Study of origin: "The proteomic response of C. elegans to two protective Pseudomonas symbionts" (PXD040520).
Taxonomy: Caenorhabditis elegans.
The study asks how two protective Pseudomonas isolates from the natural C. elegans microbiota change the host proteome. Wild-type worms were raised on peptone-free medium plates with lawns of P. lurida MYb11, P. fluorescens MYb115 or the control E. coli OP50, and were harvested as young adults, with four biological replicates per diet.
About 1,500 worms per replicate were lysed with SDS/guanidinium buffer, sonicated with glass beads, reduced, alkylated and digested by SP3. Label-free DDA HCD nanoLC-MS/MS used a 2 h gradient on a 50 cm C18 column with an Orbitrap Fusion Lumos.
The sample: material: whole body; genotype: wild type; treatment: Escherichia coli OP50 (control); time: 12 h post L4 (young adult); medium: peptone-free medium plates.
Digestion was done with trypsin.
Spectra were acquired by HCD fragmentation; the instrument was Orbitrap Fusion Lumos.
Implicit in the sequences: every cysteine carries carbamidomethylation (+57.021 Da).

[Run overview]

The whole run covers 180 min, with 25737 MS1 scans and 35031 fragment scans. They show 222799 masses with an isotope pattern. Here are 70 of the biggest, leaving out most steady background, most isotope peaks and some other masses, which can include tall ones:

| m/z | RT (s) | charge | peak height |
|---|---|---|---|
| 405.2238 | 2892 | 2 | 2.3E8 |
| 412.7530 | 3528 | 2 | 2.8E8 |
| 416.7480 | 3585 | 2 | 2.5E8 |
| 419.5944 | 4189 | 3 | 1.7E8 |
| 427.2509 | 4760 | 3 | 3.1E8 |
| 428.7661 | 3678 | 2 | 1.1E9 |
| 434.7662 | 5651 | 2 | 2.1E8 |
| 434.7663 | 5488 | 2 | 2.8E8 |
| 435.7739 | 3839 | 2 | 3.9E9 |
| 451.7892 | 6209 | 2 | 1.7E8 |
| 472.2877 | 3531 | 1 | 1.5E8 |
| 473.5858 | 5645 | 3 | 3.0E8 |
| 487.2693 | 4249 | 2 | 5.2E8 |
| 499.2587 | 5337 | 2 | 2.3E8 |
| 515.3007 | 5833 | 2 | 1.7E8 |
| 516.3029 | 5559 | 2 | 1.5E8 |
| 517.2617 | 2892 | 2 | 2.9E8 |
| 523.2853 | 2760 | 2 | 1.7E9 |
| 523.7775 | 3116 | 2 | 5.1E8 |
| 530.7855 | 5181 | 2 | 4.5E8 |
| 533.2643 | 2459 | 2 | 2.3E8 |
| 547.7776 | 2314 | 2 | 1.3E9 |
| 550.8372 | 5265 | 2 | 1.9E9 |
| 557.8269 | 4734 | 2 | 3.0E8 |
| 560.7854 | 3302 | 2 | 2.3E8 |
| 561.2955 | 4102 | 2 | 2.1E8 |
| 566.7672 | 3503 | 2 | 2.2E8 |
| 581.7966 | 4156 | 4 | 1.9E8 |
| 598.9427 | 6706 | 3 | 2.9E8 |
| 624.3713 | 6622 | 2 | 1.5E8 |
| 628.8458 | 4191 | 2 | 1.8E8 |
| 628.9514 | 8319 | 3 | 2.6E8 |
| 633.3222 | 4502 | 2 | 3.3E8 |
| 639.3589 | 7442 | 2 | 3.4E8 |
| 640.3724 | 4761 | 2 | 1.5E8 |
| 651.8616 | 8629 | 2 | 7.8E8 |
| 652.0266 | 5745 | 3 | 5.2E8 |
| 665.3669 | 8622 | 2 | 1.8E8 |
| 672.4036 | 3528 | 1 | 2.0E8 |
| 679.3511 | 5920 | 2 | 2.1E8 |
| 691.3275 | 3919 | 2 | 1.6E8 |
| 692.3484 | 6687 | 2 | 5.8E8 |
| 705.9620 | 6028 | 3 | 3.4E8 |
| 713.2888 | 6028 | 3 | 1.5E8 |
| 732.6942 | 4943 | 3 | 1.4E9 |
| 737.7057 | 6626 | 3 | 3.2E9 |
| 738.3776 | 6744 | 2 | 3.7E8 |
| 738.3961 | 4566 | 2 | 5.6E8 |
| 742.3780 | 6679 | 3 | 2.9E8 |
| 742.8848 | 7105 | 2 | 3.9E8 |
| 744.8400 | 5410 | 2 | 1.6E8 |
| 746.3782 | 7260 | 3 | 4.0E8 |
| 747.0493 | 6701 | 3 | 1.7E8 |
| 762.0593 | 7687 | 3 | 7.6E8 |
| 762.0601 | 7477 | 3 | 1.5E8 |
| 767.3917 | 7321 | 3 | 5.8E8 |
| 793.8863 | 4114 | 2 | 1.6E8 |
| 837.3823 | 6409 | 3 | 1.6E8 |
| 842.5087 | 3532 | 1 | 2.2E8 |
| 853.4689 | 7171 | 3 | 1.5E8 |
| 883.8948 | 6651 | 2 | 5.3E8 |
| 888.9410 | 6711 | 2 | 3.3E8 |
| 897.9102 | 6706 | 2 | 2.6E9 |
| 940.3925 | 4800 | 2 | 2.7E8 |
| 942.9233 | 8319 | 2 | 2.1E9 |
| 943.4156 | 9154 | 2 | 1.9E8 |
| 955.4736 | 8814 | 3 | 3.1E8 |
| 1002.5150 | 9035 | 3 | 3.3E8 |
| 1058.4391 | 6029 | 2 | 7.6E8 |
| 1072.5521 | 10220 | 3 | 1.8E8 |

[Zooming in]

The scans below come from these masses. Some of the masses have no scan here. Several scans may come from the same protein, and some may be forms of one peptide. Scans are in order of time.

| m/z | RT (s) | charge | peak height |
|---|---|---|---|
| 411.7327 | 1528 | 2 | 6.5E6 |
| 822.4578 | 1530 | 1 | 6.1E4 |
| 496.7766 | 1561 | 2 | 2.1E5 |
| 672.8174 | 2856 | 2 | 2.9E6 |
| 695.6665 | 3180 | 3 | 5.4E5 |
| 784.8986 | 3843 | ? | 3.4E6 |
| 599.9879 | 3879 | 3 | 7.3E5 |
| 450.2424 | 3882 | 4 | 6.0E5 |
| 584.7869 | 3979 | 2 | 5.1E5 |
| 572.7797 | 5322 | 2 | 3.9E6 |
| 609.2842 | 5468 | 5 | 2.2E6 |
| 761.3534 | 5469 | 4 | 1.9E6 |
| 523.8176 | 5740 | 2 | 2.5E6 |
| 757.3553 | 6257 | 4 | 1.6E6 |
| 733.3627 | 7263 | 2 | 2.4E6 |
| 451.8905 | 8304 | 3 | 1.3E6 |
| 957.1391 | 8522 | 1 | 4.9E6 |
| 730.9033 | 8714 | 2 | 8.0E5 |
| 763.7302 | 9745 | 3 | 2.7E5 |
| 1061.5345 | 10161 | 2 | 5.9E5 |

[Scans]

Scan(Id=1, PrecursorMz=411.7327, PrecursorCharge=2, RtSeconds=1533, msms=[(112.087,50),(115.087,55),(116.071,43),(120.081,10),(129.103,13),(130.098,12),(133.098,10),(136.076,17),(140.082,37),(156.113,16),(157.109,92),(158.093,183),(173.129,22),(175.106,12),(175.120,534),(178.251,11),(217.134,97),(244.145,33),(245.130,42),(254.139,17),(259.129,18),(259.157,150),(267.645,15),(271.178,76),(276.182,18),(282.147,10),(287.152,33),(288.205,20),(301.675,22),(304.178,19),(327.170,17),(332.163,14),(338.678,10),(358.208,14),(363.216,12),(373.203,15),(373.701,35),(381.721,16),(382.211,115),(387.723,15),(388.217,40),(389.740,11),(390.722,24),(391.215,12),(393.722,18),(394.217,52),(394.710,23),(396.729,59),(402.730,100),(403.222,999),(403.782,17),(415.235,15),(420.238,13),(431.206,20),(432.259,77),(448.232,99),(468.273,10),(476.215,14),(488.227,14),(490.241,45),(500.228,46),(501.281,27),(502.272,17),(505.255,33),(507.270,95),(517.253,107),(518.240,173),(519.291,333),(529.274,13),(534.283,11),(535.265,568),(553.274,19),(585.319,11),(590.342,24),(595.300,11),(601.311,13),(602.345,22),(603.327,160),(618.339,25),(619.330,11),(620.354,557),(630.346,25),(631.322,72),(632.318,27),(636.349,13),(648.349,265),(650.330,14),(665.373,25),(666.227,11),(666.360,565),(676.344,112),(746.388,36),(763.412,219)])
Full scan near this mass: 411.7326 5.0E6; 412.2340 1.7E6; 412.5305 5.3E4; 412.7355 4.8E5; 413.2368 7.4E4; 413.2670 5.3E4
Marked peaks: y1 +R = 175.120; y2 +I = 288.205; y4 +GS = 432.259; y5 +S = 519.291; y6 +F = 666.360; b2 +RF = 304.178; b4 +SG = 448.232; b5 +S = 535.265; b6 +I = 648.349; y1-H2O = 157.109; y1-NH3 = 158.093; y2-NH3 = 271.178; y3-NH3 = 358.208; y4-NH3 = 415.235; y5-H2O = 501.281; b2-NH3 = 287.152; b3-H2O = 373.203; b4-NH3 = 431.206; b5-H2O = 517.253; b5-NH3 = 518.240; b5-H2O++ = 259.129; b6-NH3 = 631.322; a2 = 276.182; a3 = 363.216; a4 = 420.238; a5 = 507.270; a6 = 620.354; parent-H2O++ = 402.730; parent-NH3++ = 403.222; immonium R-NH3 = 112.087; immonium F = 120.081
Best candidate: RFSGSIR [almost certain]

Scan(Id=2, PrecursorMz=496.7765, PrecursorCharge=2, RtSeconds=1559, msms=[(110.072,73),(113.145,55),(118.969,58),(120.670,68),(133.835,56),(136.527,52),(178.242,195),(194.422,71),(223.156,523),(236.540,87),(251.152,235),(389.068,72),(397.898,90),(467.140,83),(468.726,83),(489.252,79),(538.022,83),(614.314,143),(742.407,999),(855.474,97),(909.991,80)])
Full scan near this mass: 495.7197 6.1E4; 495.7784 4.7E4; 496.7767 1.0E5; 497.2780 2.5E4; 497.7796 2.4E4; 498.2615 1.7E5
Marked peaks: y4 = 489.252; y6 +PR = 742.407; y7 +I = 855.474; b2 +HI = 251.152; a2 = 223.156; immonium H = 110.072
Best candidate: HIPRPNMK [highly likely]

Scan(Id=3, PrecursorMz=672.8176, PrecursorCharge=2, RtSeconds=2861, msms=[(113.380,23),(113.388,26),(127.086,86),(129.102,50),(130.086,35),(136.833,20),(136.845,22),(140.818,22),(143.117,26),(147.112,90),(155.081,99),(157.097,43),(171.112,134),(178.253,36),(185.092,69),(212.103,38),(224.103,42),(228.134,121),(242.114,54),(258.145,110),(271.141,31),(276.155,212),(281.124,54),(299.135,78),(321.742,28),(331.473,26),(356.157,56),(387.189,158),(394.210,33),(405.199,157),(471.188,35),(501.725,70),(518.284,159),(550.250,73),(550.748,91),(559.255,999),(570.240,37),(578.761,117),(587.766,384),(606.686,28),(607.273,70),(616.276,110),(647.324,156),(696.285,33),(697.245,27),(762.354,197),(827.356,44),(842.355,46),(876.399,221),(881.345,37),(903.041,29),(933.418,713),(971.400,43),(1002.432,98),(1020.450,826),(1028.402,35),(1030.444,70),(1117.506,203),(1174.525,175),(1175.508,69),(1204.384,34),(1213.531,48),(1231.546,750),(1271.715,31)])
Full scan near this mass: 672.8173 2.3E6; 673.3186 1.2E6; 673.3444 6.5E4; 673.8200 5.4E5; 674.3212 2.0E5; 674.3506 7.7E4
Marked peaks: y1 +K = 147.112; y2 +E = 276.155; y3 +E = 405.199; y4 +L = 518.284; y5 +E = 647.324; y6 +D = 762.354; y7 +N = 876.399; y8 +G = 933.418; y9 +S = 1020.450; y10 +P = 1117.506; y10++ = 559.255; y11 +G = 1174.525; y11++ = 587.766; y12 +G = 1231.546; y12++ = 616.276; b2 +IG = 171.112; b3 +G = 228.134; b9 = 827.356; y1-H2O = 129.102; y1-NH3 = 130.086; y2-H2O = 258.145; y3-H2O = 387.189; y9-H2O = 1002.432; y9-H2O++ = 501.725; y10-H2O++ = 550.250; y11-H2O++ = 578.761; y12-H2O = 1213.531; y12-H2O++ = 607.273; b5-H2O = 394.210; a2 = 143.117; internal-GP-CO = 127.086; internal-GP = 155.081; internal-PS-CO = 157.097; internal-PS = 185.092; internal-GGP = 212.103; internal-GPS-H2O = 224.103; internal-GPS = 242.114; internal-GGPS = 299.135; internal-PSGN = 356.157; internal-PSGND = 471.188; y10-H2O++ isotope = 550.748
Best candidate: IGGPSGNDELEEK [almost certain]

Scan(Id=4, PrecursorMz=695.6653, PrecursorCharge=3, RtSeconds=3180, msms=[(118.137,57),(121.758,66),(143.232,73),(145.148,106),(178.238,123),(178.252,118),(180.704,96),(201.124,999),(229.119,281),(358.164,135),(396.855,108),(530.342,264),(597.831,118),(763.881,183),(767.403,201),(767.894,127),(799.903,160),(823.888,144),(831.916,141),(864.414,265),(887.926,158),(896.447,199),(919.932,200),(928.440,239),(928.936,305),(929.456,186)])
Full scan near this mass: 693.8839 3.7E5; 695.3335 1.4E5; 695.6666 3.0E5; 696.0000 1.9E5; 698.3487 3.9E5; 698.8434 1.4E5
Marked peaks: none
Best candidate: no peptide assigned

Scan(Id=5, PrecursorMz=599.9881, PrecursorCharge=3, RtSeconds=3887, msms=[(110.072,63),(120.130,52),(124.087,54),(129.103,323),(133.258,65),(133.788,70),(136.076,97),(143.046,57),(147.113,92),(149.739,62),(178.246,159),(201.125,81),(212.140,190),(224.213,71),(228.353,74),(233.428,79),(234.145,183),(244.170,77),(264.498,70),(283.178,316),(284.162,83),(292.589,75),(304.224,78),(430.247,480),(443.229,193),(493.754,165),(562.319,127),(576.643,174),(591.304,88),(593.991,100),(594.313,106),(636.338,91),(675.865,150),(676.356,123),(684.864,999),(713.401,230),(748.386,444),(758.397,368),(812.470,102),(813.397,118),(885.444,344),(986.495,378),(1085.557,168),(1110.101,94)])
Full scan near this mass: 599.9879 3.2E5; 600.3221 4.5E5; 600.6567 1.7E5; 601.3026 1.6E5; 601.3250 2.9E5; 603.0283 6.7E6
Marked peaks: y1 +K = 147.113; y2 +S = 234.145; y5 +SLQ = 562.319; y7 +GE = 748.386; y8 +H = 885.444; y8++ = 443.229; y9 +T = 986.495; y9++ = 493.754; y10 +V = 1085.557; y12++ +SV = 636.338; y13++ +P = 684.864; y14++ +F = 758.397; b3 +(+26.02)-AGK = 283.178; b4 +F = 430.247; b7 +PSV = 713.401; b8 +V = 812.470; y1-H2O = 129.103; y13-H2O++ = 675.865; y13-NH3++ = 676.356; parent-H2O+++ = 593.991; parent-NH3+++ = 594.313; internal-VT = 201.125; internal-PSV = 284.162; immonium H = 110.072
Best candidate: (+26.02)-AGKFPSVVTHGESLQSK [highly likely]

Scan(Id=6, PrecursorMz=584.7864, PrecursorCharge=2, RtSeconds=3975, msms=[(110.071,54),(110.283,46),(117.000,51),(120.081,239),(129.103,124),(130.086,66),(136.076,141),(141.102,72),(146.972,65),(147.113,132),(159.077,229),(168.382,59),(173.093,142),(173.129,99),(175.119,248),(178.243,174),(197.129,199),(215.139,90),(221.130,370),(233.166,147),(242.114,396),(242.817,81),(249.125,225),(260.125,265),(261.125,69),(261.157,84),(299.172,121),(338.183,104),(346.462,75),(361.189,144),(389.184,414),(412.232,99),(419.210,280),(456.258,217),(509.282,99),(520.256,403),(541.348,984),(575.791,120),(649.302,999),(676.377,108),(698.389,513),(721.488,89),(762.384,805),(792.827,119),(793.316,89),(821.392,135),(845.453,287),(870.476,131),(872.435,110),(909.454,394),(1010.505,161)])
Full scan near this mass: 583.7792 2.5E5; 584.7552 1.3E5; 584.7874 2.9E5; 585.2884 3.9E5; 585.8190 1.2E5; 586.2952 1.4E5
Marked peaks: y1 +R = 175.119; y3 +PM(+15.99) = 419.210; y4 +T = 520.256; y5 +E = 649.302; y6 +I = 762.384; y7 +F = 909.454; y8 +T = 1010.505; b2 +SA = 159.077; b3 +T = 260.125; y4-CH4SO = 456.258; y6-CH4SO = 698.389; y7-CH4SO = 845.453; b3-H2O = 242.114; b4-H2O = 389.184; parent-H2O++ = 575.791; internal-AT = 173.093; internal-TF-CO = 221.130; internal-TF = 249.125; immonium F = 120.081
Best candidate: SATFIETPM(+15.99)R [almost certain]

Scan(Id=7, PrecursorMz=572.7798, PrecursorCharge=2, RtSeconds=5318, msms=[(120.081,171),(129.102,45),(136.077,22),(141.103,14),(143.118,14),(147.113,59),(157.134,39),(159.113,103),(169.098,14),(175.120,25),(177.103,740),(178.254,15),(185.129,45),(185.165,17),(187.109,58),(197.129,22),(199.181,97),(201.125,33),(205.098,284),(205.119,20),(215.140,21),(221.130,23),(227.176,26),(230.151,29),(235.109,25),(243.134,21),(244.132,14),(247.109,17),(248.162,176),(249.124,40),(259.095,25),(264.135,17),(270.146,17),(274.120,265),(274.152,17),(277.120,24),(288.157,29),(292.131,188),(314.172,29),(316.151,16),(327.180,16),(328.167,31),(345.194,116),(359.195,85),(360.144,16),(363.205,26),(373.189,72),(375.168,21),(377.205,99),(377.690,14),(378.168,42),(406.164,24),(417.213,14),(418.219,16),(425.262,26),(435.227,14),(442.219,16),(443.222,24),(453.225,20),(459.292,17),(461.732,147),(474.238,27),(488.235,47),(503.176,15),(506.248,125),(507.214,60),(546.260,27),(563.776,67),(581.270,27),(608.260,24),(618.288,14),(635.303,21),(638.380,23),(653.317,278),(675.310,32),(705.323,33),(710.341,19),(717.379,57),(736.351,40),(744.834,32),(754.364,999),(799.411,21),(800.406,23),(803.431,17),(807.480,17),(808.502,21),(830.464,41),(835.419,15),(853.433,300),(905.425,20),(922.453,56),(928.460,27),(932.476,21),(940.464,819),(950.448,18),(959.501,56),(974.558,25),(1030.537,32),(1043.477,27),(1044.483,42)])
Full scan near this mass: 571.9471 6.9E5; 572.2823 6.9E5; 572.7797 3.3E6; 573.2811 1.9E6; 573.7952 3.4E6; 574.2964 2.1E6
Marked peaks: y1 +K = 147.113; y2 +T = 248.162; y3 +E = 377.205; y4 +E = 506.248; y5 +F = 653.317; y6 +T = 754.364; y6++ = 377.690; y7 +V = 853.433; y8 +S = 940.464; b2 +GF = 205.098; b3 +S = 292.131; y1-H2O = 129.102; y2-H2O = 230.151; y3-H2O = 359.195; y4-H2O = 488.235; y5-H2O = 635.303; y6-H2O = 736.351; y7-H2O = 835.419; y7-H2O++ = 418.219; y8-H2O = 922.453; y8-H2O++ = 461.732; b3-H2O = 274.120; b4-H2O = 373.189; b5-H2O = 474.238; a2 = 177.103; a3 = 264.135; parent-H2O++ = 563.776; internal-SV-CO = 159.113; internal-SV-H2O = 169.098; internal-SV = 187.109; internal-VT = 201.125; internal-TF-CO = 221.130; internal-FS = 235.109; internal-TF = 249.124; internal-EE = 259.095; internal-SVT-H2O = 270.146; internal-FE = 277.120; internal-SVT = 288.157; internal-EET = 360.144; internal-TFE = 378.168; internal-FEE = 406.164; internal-FSVT = 435.227; internal-TFEE = 507.214; immonium F = 120.081
Best candidate: GFSVTFEETK [almost certain]

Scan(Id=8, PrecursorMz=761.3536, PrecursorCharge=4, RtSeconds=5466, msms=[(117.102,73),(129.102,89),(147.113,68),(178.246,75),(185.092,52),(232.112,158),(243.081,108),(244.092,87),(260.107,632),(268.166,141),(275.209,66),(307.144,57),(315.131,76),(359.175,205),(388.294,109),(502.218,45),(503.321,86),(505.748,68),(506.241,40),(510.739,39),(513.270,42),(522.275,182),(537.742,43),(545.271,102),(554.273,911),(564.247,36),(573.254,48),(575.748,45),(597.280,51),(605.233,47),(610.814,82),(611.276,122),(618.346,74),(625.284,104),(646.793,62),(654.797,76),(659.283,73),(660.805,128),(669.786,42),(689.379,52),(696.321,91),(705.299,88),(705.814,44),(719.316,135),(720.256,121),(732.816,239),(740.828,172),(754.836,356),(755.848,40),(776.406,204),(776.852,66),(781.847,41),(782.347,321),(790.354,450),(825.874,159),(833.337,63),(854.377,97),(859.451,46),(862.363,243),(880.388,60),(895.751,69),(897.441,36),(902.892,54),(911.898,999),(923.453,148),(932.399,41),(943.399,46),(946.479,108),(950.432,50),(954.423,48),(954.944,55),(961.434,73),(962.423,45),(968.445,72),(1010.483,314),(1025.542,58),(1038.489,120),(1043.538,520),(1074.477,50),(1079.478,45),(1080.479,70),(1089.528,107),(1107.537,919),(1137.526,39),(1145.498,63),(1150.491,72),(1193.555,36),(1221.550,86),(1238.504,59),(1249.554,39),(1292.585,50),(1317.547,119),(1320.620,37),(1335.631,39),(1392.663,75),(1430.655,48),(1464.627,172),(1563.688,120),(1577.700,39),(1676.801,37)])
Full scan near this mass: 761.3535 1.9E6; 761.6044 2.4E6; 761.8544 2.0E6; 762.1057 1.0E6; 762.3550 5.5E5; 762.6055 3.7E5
Marked peaks: y1 +K = 147.113; y2 +K = 275.209; y3 +L = 388.294; y4 +D = 503.321; y5 +D = 618.346; y6 +A = 689.379; y7 +S = 776.406; y8 +M(+15.99) = 923.453; y9 +S = 1010.483; y9++ = 505.748; y10 +P = 1107.537; y10++ = 554.273; y11++ +I = 610.814; y12 +D = 1335.631; y13 +G = 1392.663; b2 +VC = 260.107; b3 +V = 359.175; b4 +F = 506.241; b8 = 943.399; b9 +H = 1080.479; b10 +L = 1193.555; b10++ = 597.280; b11++ +D = 654.797; b12++ +E = 719.316; b13++ +A = 754.836; b14++ +A = 790.354; b15++ +A = 825.874; b16++ +G = 854.377; b17++ +D = 911.898; b18++ +I = 968.445; y1-H2O = 129.102; y8-CH4SO = 859.451; y10-CH4SO = 1043.538; y10-H2O = 1089.528; y10-CH4SO++ = 522.275; y10-H2O++ = 545.271; b14-NH3++ = 781.847; b17-H2O++ = 902.892; a2 = 232.112; internal-PS = 185.092; internal-DQ = 244.092; internal-AAGD = 315.131
Best candidate: VCVFGDQHHLDEAAAGDIPSM(+15.99)SADDLKK [almost certain]

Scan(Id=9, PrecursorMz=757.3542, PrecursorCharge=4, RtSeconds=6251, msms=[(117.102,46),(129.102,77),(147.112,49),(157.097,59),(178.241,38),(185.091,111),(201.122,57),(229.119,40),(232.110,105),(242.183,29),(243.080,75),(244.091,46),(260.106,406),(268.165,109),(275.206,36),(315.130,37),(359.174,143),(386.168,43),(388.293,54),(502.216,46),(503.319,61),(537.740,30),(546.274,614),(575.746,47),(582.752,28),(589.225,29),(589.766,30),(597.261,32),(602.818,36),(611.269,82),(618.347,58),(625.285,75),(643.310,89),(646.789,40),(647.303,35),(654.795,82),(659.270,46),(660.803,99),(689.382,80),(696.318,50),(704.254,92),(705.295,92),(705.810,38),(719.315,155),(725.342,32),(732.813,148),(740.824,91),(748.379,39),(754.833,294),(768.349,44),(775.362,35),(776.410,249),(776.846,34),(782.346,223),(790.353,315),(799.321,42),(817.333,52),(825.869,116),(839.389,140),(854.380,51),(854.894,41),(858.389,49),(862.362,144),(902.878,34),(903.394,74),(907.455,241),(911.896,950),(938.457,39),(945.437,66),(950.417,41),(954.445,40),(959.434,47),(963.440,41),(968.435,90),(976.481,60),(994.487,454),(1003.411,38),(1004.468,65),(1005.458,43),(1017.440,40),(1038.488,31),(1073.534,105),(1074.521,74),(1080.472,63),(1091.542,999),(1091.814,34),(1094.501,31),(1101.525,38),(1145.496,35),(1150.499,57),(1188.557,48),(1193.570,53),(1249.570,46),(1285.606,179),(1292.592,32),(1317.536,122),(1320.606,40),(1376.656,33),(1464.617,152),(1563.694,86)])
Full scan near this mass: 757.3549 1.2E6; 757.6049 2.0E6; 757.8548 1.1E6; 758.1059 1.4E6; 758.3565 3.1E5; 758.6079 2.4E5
Relative to scan 8, this peptide measures about 16.00 Da lighter. The peaks in common include scan 8's b18++, y1, y2, y3, y4, y5, y6 and y7. Moved by the same mass, divided by the ion's charge: scan 8's y8 to 907.455, y9 to 994.487, y10 to 1091.542, y10++ to 546.274, y11++ to 602.818.
Marked peaks: y1 +K = 147.112; y2 +K = 275.206; y3 +L = 388.293; y4 +D = 503.319; y5 +D = 618.347; y6 +A = 689.382; y7 +S = 776.410; y8 +M = 907.455; y9 +S = 994.487; y10 +P = 1091.542; y10++ = 546.274; y11++ +I = 602.818; b2 +VC = 260.106; b3 +V = 359.174; b9 = 1080.472; b11++ +LD = 654.795; b12++ +E = 719.315; b13++ +A = 754.833; b14++ +A = 790.353; b15++ +A = 825.869; b16++ +G = 854.380; b17++ +D = 911.896; b18++ +I = 968.435; y1-H2O = 129.102; y9-H2O = 976.481; y10-H2O = 1073.534; y10-NH3 = 1074.521; b18-H2O++ = 959.434; a2 = 232.110; internal-PS-CO = 157.097; internal-PS = 185.091; internal-LD-CO = 201.122; internal-LD = 229.119; internal-DQ = 244.091; internal-AAGD = 315.130; internal-PSMSAD = 589.225
Best candidate: VCVFGDQHHLDEAAAGDIPSMSADDLKK [almost certain]

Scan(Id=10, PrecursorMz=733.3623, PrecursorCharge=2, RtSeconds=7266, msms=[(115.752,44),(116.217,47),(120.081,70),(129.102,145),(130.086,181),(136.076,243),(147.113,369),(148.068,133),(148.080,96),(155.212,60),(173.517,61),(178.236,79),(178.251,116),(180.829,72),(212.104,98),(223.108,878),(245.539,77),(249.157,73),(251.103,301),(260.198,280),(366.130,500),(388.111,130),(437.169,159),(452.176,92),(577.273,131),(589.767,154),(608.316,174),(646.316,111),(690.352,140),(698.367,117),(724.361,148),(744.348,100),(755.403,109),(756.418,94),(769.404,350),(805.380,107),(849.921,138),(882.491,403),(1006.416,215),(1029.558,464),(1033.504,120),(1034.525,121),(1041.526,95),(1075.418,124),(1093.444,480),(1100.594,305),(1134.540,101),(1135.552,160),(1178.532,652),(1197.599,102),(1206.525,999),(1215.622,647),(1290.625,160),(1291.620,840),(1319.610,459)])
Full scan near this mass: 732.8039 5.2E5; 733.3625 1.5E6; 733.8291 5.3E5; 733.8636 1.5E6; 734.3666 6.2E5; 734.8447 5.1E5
Marked peaks: y1 +K = 147.113; y2 +I = 260.198; y6 = 698.367; y7 +A = 769.404; y8 +I = 882.491; y9 +F = 1029.558; y10 +A = 1100.594; y11 +D = 1215.622; y11++ = 608.316; b2 +SY = 251.103; b3 +D = 366.130; b4 +A = 437.169; b9 = 1006.416; b10 +S = 1093.444; b11 +L = 1206.525; b12 +I = 1319.610; y1-H2O = 129.102; y1-NH3 = 130.086; y11-H2O = 1197.599; a2 = 223.108; a11 = 1178.532; a12 = 1291.620; parent-H2O++ = 724.361; immonium F = 120.081; immonium Y = 136.076
Best candidate: SYDAFIASESLIK plus a sodium ion in place of a proton (+21.982 Da), site not determined [highly likely]

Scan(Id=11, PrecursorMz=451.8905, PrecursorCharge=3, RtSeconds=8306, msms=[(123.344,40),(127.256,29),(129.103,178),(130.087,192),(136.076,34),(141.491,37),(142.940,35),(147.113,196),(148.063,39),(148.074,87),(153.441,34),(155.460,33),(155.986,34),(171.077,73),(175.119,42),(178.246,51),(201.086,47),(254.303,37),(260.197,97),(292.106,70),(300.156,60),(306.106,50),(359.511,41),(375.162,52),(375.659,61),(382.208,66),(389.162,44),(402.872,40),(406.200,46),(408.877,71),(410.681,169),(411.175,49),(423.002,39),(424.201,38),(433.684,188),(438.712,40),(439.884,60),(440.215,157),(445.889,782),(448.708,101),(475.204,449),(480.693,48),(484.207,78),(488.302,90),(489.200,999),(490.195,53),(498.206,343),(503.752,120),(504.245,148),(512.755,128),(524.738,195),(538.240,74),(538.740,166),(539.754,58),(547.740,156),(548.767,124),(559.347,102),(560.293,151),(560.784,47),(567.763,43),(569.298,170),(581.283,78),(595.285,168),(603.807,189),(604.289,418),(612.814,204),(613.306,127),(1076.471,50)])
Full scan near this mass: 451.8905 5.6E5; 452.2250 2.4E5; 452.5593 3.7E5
Marked peaks: y1 +K = 147.113; y2 +L = 260.197; y5 +AEV = 559.347; y9++ = 512.755; y10++ +L = 569.298; y11++ +S = 612.814; y11+++ = 408.877; y1-H2O = 129.103; y1-NH3 = 130.087; y9-H2O++ = 503.752; y9-NH3++ = 504.245; y10-H2O++ = 560.293; y10-NH3++ = 560.784; y11-H2O++ = 603.807; b10-H2O = 1076.471; parent-H2O+++ = 445.889; internal-AEV = 300.156
Best candidate: ESLNEAIAEVLK + a calcium ion in place of two protons (+37.947 Da) (site open) [highly likely]

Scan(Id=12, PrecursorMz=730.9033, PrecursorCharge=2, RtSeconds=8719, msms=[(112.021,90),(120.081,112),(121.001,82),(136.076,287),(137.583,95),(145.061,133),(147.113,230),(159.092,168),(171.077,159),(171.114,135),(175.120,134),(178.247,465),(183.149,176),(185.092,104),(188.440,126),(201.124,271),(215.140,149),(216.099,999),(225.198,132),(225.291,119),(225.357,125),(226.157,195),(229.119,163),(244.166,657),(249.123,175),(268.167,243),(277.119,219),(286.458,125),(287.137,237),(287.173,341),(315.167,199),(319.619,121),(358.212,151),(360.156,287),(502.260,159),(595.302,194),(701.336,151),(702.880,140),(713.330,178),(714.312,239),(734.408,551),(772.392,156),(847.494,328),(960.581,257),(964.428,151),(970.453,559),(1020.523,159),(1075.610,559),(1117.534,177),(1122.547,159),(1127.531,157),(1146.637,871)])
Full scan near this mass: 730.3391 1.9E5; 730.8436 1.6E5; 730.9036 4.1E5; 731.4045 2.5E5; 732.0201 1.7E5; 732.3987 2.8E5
Marked peaks: y1 +K = 147.113; y2 +P = 244.166; y6 = 734.408; y7 +L = 847.494; y8 +L = 960.581; y9 +D = 1075.610; y10 +A = 1146.637; b2 +SG = 145.061; b3 +A = 216.099; b4 +V = 315.167; y2-H2O = 226.157; a4 = 287.173; immonium F = 120.081
Best candidate: SGAVADLLFETLPK [almost certain]

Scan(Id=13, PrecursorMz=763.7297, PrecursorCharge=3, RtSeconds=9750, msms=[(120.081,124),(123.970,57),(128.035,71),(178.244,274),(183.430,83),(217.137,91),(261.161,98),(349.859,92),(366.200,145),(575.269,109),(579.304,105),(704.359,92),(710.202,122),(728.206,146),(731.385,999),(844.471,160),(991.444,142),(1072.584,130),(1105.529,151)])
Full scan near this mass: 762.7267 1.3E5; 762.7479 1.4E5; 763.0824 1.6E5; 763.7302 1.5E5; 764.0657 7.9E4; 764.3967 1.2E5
Marked peaks: y6 = 731.385; y6++ = 366.200; y7 +L = 844.471; y9 +EV = 1072.584; b2 +FL = 261.161; b9 = 991.444; immonium F = 120.081
Best candidate: FLGETDAEQLLEVLPQSFPR [highly likely]

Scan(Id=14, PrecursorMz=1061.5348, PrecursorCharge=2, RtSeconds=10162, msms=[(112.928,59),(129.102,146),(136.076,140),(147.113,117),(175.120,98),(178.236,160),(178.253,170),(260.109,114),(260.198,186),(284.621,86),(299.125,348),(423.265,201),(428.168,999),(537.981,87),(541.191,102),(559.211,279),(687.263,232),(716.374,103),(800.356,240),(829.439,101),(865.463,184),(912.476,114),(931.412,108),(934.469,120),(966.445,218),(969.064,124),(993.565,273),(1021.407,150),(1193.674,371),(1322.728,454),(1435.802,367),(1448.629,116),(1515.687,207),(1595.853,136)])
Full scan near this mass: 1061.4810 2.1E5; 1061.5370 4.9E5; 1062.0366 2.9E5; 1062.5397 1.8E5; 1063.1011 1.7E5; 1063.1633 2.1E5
Marked peaks: y1 +K = 147.113; y2 +L = 260.198; y3 +Y = 423.265; y7 = 865.463; y8 +K = 993.565; y10 +SL = 1193.674; y11 +E = 1322.728; y12 +I = 1435.802; b6 = 687.263; b7 +I = 800.356; b13 = 1515.687; y1-H2O = 129.102; immonium Y = 136.076
Best candidate: ADLEM(+15.99)Q(-17.03)IESLKEELAYLK [about even]

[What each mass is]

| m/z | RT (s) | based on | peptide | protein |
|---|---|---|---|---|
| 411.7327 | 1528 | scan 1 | RFSGSIR | rpl-10a |
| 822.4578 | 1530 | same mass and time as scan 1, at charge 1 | RFSGSIR | rpl-10a |
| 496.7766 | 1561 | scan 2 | HIPRPNMK | rpl-10a |
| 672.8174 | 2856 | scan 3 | IGGPSGNDELEEK | F26H9.5 |
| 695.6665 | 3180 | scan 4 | unknown | - |
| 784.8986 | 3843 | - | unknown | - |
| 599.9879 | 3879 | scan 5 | (+26.02)-AGKFPSVVTHGESLQSK | rpl-10a |
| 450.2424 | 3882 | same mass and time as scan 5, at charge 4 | (+26.02)-AGKFPSVVTHGESLQSK | rpl-10a |
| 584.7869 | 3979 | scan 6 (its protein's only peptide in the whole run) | SATFIETPM(+15.99)R | azyx-1 (rests on one peptide) |
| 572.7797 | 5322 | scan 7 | GFSVTFEETK | kola-4 |
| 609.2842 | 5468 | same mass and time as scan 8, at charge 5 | VCVFGDQHHLDEAAAGDIPSM(+15.99)SADDLKK | rpl-10a |
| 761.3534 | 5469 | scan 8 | VCVFGDQHHLDEAAAGDIPSM(+15.99)SADDLKK | rpl-10a |
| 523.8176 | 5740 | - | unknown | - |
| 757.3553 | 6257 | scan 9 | VCVFGDQHHLDEAAAGDIPSMSADDLKK | rpl-10a |
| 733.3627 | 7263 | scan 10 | SYDAFIASESLIK and a sodium ion in place of a proton (+21.982 Da), position not fixed by the fragments | rpl-10a |
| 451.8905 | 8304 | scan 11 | ESLNEAIAEVLK, carrying a calcium ion in place of two protons (+37.947 Da) at an undetermined site | rpl-10a |
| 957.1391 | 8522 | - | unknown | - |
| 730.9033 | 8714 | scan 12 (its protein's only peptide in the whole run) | SGAVADLLFETLPK | let-630 (rests on one peptide) |
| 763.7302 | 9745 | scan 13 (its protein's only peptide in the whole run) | FLGETDAEQLLEVLPQSFPR | C56A3.5 (rests on one peptide) |
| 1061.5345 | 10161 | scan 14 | ADLEM(+15.99)Q(-17.03)IESLKEELAYLK (only a guess) | KRT14 of Homo sapiens (or a close relative), a contaminant, if the peptide is right |

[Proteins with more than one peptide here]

- Scans 1, 2, 5, 8, 9, 10 and 11: 6 peptides of Large ribosomal subunit protein uL1 (rpl-10a, Q9N4I4). These scans cover residues 7-18, 47-53, 56-91, 105-117 and 130-146 of its 216 residues.